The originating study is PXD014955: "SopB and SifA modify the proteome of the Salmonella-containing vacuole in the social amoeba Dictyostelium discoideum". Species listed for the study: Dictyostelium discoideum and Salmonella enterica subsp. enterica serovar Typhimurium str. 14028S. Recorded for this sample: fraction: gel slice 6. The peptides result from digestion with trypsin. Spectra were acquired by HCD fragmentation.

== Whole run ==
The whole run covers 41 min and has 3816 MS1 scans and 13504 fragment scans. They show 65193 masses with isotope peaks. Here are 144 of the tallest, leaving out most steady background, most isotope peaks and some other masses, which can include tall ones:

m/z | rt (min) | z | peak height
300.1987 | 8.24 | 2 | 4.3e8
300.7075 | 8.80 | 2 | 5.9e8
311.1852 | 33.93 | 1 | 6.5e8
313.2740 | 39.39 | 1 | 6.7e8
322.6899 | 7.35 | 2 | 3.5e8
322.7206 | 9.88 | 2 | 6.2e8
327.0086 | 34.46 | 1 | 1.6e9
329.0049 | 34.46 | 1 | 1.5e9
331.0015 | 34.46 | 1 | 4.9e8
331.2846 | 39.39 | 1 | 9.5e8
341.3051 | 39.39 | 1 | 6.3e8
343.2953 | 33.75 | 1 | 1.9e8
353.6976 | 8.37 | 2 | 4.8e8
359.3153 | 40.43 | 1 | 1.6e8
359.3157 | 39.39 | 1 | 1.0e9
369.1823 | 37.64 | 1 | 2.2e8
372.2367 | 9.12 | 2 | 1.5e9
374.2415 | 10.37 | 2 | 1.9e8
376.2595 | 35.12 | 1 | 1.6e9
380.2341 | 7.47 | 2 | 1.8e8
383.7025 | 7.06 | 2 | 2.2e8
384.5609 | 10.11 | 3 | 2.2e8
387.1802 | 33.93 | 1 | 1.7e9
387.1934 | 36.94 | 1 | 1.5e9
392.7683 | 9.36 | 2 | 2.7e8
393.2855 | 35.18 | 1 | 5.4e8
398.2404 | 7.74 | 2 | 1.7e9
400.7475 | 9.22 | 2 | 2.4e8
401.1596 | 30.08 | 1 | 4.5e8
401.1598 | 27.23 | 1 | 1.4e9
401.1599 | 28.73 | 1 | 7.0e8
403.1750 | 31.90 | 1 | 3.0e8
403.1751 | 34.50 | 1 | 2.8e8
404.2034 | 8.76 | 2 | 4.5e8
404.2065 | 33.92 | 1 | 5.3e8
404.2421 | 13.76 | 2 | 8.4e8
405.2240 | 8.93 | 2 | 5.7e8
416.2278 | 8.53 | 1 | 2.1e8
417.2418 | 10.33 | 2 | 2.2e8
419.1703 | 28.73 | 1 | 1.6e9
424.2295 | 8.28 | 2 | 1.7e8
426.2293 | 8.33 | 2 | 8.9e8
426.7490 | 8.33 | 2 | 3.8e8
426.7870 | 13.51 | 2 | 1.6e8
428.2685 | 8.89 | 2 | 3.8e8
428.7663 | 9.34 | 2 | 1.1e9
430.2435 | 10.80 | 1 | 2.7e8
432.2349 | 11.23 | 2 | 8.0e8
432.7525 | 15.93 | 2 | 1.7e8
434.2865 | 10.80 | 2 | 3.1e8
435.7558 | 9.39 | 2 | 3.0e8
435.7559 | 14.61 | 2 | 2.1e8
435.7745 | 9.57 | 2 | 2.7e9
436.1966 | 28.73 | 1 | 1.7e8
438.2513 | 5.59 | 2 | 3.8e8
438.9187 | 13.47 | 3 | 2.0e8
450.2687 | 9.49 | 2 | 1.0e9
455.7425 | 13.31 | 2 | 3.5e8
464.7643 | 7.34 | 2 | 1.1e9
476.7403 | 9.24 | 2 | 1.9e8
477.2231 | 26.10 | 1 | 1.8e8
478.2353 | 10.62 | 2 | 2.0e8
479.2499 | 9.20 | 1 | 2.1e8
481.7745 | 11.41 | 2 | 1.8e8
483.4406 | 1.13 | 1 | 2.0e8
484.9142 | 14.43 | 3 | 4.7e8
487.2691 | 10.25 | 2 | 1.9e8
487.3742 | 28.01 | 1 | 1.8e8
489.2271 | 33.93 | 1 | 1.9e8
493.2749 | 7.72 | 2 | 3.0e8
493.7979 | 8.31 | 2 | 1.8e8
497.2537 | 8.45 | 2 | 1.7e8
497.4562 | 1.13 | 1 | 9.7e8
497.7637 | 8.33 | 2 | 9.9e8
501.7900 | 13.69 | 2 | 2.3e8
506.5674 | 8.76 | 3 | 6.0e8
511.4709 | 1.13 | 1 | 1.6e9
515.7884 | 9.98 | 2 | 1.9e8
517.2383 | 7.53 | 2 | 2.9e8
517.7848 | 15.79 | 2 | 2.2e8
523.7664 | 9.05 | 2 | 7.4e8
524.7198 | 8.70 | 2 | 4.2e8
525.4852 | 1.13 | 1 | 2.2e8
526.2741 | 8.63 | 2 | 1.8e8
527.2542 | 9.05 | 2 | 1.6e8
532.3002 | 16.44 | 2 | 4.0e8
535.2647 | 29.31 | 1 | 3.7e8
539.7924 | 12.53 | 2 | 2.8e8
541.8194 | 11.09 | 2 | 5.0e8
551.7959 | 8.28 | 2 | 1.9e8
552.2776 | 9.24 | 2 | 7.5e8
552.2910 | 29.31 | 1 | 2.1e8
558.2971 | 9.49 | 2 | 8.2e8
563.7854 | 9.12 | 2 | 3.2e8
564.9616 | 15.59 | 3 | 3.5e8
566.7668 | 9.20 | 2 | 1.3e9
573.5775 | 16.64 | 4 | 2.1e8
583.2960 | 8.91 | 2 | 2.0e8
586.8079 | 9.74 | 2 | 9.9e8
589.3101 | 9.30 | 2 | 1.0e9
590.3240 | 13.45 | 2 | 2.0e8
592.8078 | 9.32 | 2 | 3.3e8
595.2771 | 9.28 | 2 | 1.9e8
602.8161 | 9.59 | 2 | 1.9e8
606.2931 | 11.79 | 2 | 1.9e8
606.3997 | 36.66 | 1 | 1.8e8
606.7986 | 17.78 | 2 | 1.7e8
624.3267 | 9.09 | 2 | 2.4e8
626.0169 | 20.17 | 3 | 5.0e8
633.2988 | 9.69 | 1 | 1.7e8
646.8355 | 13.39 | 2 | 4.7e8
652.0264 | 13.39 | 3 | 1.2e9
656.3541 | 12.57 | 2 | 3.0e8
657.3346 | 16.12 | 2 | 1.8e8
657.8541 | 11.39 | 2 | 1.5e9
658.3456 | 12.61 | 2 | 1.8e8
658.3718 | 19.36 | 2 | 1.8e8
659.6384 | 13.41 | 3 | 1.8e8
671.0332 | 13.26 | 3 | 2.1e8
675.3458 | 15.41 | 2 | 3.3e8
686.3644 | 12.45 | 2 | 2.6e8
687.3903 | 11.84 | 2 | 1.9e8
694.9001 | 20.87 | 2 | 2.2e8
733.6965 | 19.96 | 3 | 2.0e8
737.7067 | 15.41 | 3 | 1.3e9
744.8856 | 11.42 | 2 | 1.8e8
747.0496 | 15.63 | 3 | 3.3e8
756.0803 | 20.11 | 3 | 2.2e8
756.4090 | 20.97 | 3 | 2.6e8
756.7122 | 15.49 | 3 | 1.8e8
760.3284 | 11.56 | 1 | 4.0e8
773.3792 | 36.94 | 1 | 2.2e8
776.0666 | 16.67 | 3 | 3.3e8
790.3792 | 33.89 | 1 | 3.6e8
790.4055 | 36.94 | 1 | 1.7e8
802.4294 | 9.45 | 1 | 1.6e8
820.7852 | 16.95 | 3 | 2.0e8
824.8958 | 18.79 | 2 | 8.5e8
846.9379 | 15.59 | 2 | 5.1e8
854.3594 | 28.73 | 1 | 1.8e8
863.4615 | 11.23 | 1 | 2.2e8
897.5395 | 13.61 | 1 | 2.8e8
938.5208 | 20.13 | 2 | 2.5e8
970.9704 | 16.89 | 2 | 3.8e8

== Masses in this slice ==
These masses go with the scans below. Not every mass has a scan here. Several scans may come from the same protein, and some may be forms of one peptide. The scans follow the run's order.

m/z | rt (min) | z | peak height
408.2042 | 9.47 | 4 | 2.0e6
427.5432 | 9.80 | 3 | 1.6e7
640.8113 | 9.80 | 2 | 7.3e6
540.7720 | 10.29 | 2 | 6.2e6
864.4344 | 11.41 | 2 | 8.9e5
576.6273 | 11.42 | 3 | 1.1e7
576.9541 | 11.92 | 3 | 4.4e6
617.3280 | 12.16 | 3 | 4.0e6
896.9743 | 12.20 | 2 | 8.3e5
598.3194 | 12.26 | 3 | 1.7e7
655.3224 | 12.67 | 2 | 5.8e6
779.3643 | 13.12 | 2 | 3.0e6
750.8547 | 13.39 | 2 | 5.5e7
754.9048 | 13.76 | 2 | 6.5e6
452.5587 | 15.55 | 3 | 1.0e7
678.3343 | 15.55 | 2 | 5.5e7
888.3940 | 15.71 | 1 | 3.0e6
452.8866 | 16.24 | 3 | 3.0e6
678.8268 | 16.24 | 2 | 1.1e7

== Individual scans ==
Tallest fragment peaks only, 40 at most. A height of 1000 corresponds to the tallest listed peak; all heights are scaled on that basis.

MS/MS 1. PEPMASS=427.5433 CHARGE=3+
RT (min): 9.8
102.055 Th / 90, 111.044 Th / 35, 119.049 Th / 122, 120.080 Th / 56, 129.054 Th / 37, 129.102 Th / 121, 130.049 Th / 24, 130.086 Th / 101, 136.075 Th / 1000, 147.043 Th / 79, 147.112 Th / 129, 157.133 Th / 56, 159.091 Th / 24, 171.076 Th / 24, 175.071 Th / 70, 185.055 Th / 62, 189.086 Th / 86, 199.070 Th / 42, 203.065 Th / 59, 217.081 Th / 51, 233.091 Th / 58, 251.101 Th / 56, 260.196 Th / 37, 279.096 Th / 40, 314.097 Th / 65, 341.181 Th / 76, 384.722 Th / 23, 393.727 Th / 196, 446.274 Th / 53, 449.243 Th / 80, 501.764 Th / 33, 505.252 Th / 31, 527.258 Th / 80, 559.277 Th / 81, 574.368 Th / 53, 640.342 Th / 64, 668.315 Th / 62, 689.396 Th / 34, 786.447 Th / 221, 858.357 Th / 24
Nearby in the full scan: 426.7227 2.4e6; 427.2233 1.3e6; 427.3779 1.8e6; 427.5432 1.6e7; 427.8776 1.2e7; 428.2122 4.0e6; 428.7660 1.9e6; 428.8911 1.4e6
Peaks accounted for: y1 147.112 | y2 260.196 | y3 446.274 | y4 574.368 | y5 689.396 | y6 786.447 | y6^2 393.727 | y8^2 501.764 | y9^2 559.277 | b2 279.096 | y1-H2O 129.102 | y1-NH3 130.086 | y6-H2O^2 384.722 | y7-H2O^2 449.243 | a2 251.101 | internal DS-CO 175.071 | internal DS-H2O 185.055 | internal SE-CO 189.086 | internal SE-H2O 199.070 | internal DS 203.065 | internal SE 217.081 | internal PDK 341.181 | internal PDKW 527.258 | internal PDKWI 640.342 | imm. E 102.055 | imm. Y 136.075 | imm. W 159.091
Assignment: YDSEPDKWIK (prob. 0.99)

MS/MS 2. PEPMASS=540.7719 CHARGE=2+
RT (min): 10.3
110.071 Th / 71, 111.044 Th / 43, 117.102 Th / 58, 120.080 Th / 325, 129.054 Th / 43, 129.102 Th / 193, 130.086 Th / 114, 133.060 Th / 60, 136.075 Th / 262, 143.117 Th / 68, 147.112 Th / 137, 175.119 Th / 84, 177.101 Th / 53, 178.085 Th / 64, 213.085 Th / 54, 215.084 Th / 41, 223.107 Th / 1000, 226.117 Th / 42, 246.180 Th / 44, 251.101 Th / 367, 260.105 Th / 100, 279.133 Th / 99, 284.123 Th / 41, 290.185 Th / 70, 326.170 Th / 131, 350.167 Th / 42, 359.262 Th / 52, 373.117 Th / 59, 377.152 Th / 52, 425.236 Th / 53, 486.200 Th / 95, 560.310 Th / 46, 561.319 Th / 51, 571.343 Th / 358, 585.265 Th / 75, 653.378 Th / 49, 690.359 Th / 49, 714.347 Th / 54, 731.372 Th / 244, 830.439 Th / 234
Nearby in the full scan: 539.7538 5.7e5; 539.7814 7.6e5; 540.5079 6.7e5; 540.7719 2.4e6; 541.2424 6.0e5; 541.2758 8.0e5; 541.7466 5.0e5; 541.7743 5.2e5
Peaks accounted for: y1 147.112 | y2 246.180 | y3 359.262 | y5 571.343 | y6 731.372 | y7 830.439 | b2 251.101 | b3 350.167 | y1-H2O 129.102 | y1-NH3 130.086 | y6-NH3 714.347 | a2 223.107 | internal PD 213.085 | internal VC[Carbamidomethyl] 260.105 | internal PDI 326.170 | internal C[Carbamidomethyl]PD 373.117 | internal PDIV 425.236 | internal C[Carbamidomethyl]PDI 486.200 | imm. Y 136.075
Assignment: SYVC[Carbamidomethyl]PDIVK (prob. 0.99)

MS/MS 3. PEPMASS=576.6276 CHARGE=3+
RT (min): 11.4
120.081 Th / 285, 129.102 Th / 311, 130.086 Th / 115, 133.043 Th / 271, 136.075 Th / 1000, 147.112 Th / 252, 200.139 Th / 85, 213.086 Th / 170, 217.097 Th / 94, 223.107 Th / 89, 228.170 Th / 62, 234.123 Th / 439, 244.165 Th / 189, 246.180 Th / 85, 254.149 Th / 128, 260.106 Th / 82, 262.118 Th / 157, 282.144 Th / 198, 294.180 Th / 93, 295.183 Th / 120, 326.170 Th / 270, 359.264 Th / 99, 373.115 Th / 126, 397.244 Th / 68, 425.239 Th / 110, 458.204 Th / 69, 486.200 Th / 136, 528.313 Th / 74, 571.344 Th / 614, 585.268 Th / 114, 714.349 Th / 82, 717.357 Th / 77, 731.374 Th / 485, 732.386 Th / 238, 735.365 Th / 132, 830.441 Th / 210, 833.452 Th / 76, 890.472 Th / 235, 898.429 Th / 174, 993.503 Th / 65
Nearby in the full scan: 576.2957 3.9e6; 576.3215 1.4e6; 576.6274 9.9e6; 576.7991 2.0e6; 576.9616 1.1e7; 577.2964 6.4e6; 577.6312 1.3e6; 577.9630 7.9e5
Against scan 2, the neutral mass is about 647.33 Da heavier. Shared peaks include scan 2's y1, y2, y3, y5, y6 and y7. Shifted by that mass: scan 2's b2 to 898.429 (b7 here).
Peaks accounted for: y1 147.112 | y2 246.180 | y3 359.264 | y5 571.344 | y6 731.374 | y7 830.441 | y8 993.503 | b2 228.170 | b6 735.365 | b7 898.429 | y1-H2O 129.102 | y1-NH3 130.086 | y6-NH3 714.349 | b6-H2O 717.357 | internal PD 213.086 | internal VC[Carbamidomethyl] 260.106 | internal PDI 326.170 | internal C[Carbamidomethyl]PD 373.115 | internal PDIV 425.239 | internal C[Carbamidomethyl]PDI 486.200 | imm. C(cam) 133.043 | imm. Y 136.075
Assignment: VKEQYSYVC[Carbamidomethyl]PDIVK (prob. 0.99)

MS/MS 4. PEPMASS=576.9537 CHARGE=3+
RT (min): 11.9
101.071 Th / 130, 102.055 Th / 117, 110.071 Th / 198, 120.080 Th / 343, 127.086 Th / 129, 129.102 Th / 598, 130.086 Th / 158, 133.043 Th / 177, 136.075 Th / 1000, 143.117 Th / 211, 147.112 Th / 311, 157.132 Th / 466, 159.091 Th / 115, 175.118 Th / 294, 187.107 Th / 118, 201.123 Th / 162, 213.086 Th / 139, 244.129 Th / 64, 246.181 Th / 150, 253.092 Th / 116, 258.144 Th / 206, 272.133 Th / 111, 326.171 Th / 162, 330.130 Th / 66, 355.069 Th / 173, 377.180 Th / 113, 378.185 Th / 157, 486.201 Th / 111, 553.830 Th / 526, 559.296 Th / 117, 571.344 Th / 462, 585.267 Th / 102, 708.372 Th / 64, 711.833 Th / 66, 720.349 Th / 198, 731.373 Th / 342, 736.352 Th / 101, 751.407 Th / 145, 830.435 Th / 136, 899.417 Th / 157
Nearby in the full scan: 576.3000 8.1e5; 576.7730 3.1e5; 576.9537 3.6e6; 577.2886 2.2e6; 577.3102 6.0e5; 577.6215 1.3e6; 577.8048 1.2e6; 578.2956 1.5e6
Relative to scan 3, this peptide measures about 0.98 Da heavier. Shared peaks include that scan's y1, y2, y5, y6 and y7. Moved by the same mass: that scan's b6 to 736.352, b7 to 899.417.
Peaks accounted for: y1 147.112 | y2 246.181 | y5 571.344 | y6 731.373 | y7 830.435 | b6 736.352 | b7 899.417 | y1-H2O 129.102 | y1-NH3 130.086 | internal PDI 326.171 | internal C[Carbamidomethyl]PDI 486.201 | imm. E 102.055 | imm. C(cam) 133.043 | imm. Y 136.075
Assignment: VKEQ[Deamidated]YSYVC[Carbamidomethyl]PDIVK (prob. 0.85); else other (prob. 0.15)

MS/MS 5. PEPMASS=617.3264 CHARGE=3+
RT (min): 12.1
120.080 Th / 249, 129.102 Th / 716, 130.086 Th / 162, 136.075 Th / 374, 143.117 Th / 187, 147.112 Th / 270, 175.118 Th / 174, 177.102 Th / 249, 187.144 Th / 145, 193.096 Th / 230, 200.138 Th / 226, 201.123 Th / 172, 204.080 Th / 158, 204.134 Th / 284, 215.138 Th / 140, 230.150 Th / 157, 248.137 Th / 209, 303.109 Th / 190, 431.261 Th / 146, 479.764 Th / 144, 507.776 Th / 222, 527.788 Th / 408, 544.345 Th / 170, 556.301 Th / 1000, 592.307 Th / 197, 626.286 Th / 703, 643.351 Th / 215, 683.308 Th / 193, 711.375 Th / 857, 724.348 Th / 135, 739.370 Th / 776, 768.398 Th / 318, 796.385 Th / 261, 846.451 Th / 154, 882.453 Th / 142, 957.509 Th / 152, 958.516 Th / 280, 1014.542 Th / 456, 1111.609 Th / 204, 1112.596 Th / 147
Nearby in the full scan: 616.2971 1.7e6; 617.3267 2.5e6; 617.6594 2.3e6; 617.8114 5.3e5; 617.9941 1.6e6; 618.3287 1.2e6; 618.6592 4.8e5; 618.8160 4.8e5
Peaks accounted for: y1 147.112 | y7 846.451 | y9 1014.542 | y9^2 507.776 | y10^2 556.301 | b5 626.286 | b6 739.370 | y1-H2O 129.102 | y1-NH3 130.086 | y2-H2O 200.138 | y2-NH3 201.123 | a6 711.375
Assignment: EREPNIPPAE[Carbamidomethyl]SLEIAK (prob. 0.20); else EREPNIPPAESLE[Carbamidomethyl]IAK (prob. 0.15); else other (prob. 0.65)

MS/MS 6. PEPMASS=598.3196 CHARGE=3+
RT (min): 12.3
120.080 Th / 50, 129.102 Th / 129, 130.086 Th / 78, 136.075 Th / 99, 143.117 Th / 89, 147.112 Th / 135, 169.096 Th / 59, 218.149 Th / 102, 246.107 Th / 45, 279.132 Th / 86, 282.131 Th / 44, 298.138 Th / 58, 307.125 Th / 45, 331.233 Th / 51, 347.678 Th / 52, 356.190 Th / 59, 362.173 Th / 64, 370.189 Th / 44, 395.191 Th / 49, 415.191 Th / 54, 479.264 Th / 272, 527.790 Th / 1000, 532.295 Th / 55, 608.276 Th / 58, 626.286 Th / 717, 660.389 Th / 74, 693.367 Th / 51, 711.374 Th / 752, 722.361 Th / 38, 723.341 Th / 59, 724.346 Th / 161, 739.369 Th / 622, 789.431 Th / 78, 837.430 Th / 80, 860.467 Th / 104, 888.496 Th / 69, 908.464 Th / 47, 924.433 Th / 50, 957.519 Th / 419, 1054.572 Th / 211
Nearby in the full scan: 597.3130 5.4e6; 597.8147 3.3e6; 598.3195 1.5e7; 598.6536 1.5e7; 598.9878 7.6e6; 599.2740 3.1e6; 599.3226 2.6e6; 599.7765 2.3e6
Peaks accounted for: y1 147.112 | y2 218.149 | y3 331.233 | y6 660.389 | y7 789.431 | y8 860.467 | y9 957.519 | y9^2 479.264 | y10 1054.572 | y10^2 527.790 | b3 415.191 | b5 626.286 | b6 739.369 | b6^2 370.189 | y1-H2O 129.102 | y1-NH3 130.086 | b5-H2O 608.276 | b13-NH3^2 723.341 | a6 711.374 | internal PA 169.096 | internal PAE 298.138 | internal PPAE 395.191
Assignment: EREPNIPPAESLEIAK (prob. 0.99)

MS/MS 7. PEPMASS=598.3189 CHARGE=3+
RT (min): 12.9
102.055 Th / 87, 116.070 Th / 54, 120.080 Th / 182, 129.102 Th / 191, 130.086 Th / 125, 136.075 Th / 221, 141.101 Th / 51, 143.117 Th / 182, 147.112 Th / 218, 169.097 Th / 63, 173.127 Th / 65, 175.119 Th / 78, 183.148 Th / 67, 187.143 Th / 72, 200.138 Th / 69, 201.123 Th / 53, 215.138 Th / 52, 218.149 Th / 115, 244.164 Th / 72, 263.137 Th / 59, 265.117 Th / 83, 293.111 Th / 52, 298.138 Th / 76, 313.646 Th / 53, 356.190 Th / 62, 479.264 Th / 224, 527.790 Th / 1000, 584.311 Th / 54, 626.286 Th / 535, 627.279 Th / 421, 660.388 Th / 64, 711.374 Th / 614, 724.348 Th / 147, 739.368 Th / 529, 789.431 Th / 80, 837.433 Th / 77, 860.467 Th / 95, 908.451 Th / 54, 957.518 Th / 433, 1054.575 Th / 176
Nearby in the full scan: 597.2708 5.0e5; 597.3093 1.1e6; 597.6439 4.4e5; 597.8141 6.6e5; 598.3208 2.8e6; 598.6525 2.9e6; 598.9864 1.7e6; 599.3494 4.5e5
Same precursor as scan 6. Recurring here: that scan's y2, y6, y7, y8, y9, y9^2, y10 and y10^2.
Peaks accounted for: y1 147.112 | y2 218.149 | y6 660.388 | y7 789.431 | y8 860.467 | y9 957.518 | y9^2 479.264 | y10 1054.575 | y10^2 527.790 | b5 626.286 | b5^2 313.646 | b6 739.368 | y1-H2O 129.102 | y1-NH3 130.086 | y2-H2O 200.138 | y2-NH3 201.123 | a1 102.055 | a6 711.374 | internal PA-CO 141.101 | internal PA 169.097 | internal PAE 298.138
Assignment: EREPNIPPAESLEIAK (prob. 0.99)

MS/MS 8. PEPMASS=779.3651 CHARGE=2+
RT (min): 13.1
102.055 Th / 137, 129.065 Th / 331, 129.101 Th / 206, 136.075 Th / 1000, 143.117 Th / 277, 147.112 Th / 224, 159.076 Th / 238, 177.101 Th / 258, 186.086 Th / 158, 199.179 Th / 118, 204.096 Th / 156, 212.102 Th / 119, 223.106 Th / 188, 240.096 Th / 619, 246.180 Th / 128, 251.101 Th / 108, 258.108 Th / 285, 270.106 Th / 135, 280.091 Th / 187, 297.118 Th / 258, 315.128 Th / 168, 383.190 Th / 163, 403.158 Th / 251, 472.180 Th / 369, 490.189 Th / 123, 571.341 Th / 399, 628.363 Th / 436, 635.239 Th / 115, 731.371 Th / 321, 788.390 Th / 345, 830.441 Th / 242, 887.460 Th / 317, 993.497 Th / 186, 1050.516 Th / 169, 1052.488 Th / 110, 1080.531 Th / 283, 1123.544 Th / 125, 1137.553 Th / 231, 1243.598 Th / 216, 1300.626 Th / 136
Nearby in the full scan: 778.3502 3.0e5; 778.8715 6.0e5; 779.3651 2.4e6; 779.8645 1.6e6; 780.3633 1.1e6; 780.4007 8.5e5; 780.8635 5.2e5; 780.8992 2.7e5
Peaks accounted for: y1 147.112 | y2 246.180 | y5 628.363 | y6 788.390 | y7 887.460 | y8 1050.516 | y9 1137.553 | y10 1300.626 | b2 258.108 | y1-H2O 129.101 | b2-H2O 240.096 | b3-H2O 403.158 | b4-H2O 490.189 | a1 102.055 | internal YS-CO 223.106 | internal YS 251.101 | internal PD[Carbamidomethyl] 270.106 | internal PD[Carbamidomethyl]I 383.190 | imm. Y 136.075
Assignment: EQYSYVC[Carbamidomethyl]PD[Carbamidomethyl]IVK (prob. 0.70); else other (prob. 0.30)

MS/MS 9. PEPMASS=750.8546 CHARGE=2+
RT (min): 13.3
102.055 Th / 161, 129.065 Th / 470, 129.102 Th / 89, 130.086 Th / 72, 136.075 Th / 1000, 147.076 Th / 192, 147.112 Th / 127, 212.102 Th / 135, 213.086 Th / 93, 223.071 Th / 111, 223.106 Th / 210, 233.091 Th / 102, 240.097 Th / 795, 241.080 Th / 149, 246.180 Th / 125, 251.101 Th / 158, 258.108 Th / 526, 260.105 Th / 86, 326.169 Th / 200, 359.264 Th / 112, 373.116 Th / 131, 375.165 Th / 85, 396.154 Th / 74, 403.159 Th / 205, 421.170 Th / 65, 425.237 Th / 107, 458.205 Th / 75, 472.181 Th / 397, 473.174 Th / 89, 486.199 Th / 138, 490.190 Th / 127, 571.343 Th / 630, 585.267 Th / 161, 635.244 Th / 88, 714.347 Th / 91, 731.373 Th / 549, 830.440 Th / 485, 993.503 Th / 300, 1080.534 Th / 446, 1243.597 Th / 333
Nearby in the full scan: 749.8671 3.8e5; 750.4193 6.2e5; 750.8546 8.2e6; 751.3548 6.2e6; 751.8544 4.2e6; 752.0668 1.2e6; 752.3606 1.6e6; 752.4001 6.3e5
Relative to scan 3, this peptide measures about 227.17 Da lighter. Shared peaks include scan 3's y1, y2, y3, y5, y6, y7 and y8.
Peaks accounted for: y1 147.112 | y2 246.180 | y3 359.264 | y5 571.343 | y6 731.373 | y7 830.440 | y8 993.503 | y9 1080.534 | y10 1243.597 | b2 258.108 | b3 421.170 | y1-H2O 129.102 | y1-NH3 130.086 | y6-NH3 714.347 | b2-H2O 240.097 | b2-NH3 241.080 | b3-H2O 403.159 | b4-H2O 490.190 | a1 102.055 | internal PD 213.086 | internal YS-CO 223.106 | internal YS-H2O 233.091 | internal YS 251.101 | internal VC[Carbamidomethyl] 260.105 | internal PDI 326.169 | internal C[Carbamidomethyl]PD 373.116 | internal PDIV 425.237 | internal VC[Carbamidomethyl]PD 472.181 | internal C[Carbamidomethyl]PDI 486.199 | imm. Y 136.075
Assignment: EQYSYVC[Carbamidomethyl]PDIVK (prob. 0.99)

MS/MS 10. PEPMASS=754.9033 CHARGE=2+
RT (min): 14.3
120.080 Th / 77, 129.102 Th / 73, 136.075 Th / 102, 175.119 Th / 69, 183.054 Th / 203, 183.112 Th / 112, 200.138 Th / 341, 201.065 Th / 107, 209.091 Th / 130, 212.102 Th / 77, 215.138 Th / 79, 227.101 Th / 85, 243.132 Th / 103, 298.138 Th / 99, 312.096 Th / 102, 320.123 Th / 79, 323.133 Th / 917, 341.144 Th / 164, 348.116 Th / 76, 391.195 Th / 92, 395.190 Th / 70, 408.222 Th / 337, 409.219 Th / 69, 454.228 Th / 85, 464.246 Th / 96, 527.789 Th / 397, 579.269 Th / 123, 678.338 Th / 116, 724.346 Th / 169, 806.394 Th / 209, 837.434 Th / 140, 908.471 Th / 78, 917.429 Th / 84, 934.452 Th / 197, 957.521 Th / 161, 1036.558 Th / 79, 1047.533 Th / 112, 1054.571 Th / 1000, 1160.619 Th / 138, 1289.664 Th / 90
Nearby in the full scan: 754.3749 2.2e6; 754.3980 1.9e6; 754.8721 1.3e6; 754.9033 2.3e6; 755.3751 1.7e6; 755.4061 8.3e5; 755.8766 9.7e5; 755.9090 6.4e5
Peaks accounted for: y9 957.521 | y10 1054.571 | y10^2 527.789 | b2 227.101 | b3 341.144 | b4 454.228 | y1-H2O 129.102 | y2-H2O 200.138 | y10-H2O 1036.558 | b2-H2O 209.091 | b3-H2O 323.133 | b9-H2O 917.429 | internal PN 212.102 | internal LE-CO 215.138 | internal LE 243.132 | internal PAE 298.138 | internal PPAE 395.190
Assignment: EPNIPPAESLEIAK isolated at M+1 (prob. 0.85); else other (prob. 0.15)

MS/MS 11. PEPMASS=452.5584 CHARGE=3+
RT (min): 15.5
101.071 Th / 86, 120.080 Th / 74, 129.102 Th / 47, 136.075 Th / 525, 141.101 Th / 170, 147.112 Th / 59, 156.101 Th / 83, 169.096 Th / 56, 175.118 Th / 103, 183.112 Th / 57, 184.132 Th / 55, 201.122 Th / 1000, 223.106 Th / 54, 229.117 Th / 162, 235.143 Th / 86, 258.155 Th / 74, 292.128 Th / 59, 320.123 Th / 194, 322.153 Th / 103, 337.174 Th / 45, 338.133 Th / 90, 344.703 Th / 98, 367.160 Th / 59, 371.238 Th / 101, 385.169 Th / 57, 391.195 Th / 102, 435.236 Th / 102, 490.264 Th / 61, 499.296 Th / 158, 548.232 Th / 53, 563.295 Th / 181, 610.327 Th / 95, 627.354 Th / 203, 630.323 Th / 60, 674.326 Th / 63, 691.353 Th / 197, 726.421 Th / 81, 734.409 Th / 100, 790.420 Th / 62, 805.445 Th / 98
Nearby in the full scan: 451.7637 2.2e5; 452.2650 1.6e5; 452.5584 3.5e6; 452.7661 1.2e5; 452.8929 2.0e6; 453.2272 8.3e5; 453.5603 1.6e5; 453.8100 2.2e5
Peaks accounted for: y1 175.118 | y2 322.153 | y3 435.236 | y4 563.295 | y5 691.353 | y6 790.420 | b2 229.117 | y2-CH4SO 258.155 | y3-CH4SO 371.238 | y4-CH4SO 499.296 | y5-CH4SO 627.354 | y5-NH3 674.326 | y6-CH4SO 726.421 | b4-H2O 385.169 | b5-H2O 548.232 | a2 201.122 | internal SSY-H2O 320.123 | internal SSY 338.133 | internal YVQ 391.195 | imm. Q 101.071 | imm. Y 136.075
Assignment: DISSYVQQIM[Oxidation]R (prob. 0.99)

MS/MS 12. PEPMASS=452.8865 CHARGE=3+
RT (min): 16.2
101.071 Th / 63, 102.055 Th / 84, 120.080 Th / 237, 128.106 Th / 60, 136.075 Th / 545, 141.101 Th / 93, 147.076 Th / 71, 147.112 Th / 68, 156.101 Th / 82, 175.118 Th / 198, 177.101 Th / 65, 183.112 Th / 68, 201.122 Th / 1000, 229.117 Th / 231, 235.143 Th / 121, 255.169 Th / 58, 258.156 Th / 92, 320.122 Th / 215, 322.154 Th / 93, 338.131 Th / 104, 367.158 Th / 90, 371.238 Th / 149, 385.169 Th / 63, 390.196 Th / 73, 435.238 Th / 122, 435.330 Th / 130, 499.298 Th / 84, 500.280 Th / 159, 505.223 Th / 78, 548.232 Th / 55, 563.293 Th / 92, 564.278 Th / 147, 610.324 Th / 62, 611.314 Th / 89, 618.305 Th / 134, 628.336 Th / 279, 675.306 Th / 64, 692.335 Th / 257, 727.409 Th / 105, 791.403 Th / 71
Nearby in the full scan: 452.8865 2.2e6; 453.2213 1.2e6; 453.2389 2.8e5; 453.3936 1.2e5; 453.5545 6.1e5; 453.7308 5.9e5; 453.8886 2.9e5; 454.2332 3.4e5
Compared with scan 11, this peptide measures about 0.98 Da heavier. Shared peaks include that scan's b2, y1, y2 and y3. Moved by the same mass: that scan's y4 to 564.278, y5 to 692.335, y6 to 791.403.
Peaks accounted for: y1 175.118 | y2 322.154 | y3 435.238 | y4 564.278 | y5 692.335 | y6 791.403 | b2 229.117 | y2-CH4SO 258.156 | y3-CH4SO 371.238 | y4-CH4SO 500.280 | y5-CH4SO 628.336 | y5-NH3 675.306 | y6-CH4SO 727.409 | b4-H2O 385.169 | b5-H2O 548.232 | a2 201.122 | internal SSY-H2O 320.122 | internal SSY 338.131 | imm. Q 101.071 | imm. Y 136.075
Assignment: DISSYVQQ[Deamidated]IM[Oxidation]R (prob. 0.85); else DISSYVQ[Deamidated]QIM[Oxidation]R (prob. 0.15)

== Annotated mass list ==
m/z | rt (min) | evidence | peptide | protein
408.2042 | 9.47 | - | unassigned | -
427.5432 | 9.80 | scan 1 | YDSEPDKWIK | arpC
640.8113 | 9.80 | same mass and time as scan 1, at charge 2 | YDSEPDKWIK | arpC
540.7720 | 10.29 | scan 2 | SYVC[Carbamidomethyl]PDIVK | arpC
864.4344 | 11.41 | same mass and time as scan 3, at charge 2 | VKEQYSYVC[Carbamidomethyl]PDIVK | arpC
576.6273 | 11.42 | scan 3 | VKEQYSYVC[Carbamidomethyl]PDIVK | arpC
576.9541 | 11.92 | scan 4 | VKEQ[Deamidated]YSYVC[Carbamidomethyl]PDIVK | arpC
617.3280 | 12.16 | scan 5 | EREPNIPPAE[Carbamidomethyl]SLEIAK (only a guess) | arpC, if the peptide is right
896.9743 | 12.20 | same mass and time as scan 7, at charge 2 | EREPNIPPAESLEIAK | arpC
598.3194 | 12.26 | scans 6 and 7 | EREPNIPPAESLEIAK | arpC
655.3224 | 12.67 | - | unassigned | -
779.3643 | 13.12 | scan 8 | EQYSYVC[Carbamidomethyl]PD[Carbamidomethyl]IVK (uncertain) | arpC, if the peptide is right
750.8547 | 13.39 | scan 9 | EQYSYVC[Carbamidomethyl]PDIVK | arpC
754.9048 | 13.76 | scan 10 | EPNIPPAESLEIAK isolated at M+1 | arpC
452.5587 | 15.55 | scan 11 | DISSYVQQIM[Oxidation]R | arpC
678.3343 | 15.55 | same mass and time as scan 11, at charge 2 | DISSYVQQIM[Oxidation]R | arpC
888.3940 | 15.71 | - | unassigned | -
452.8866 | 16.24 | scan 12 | DISSYVQQ[Deamidated]IM[Oxidation]R (site uncertain) | arpC
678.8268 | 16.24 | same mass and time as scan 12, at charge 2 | DISSYVQQ[Deamidated]IM[Oxidation]R (site uncertain) | arpC

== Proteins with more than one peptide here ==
- Scans 1, 2, 3, 4, 6, 7, 9, 10, 11 and 12: 7 peptides of Actin-related protein 3 (arpC, P42528). These scans cover residues 199-225, 227-240 and 245-254 of its 418 residues. Scans 5 and 8 may belong here too.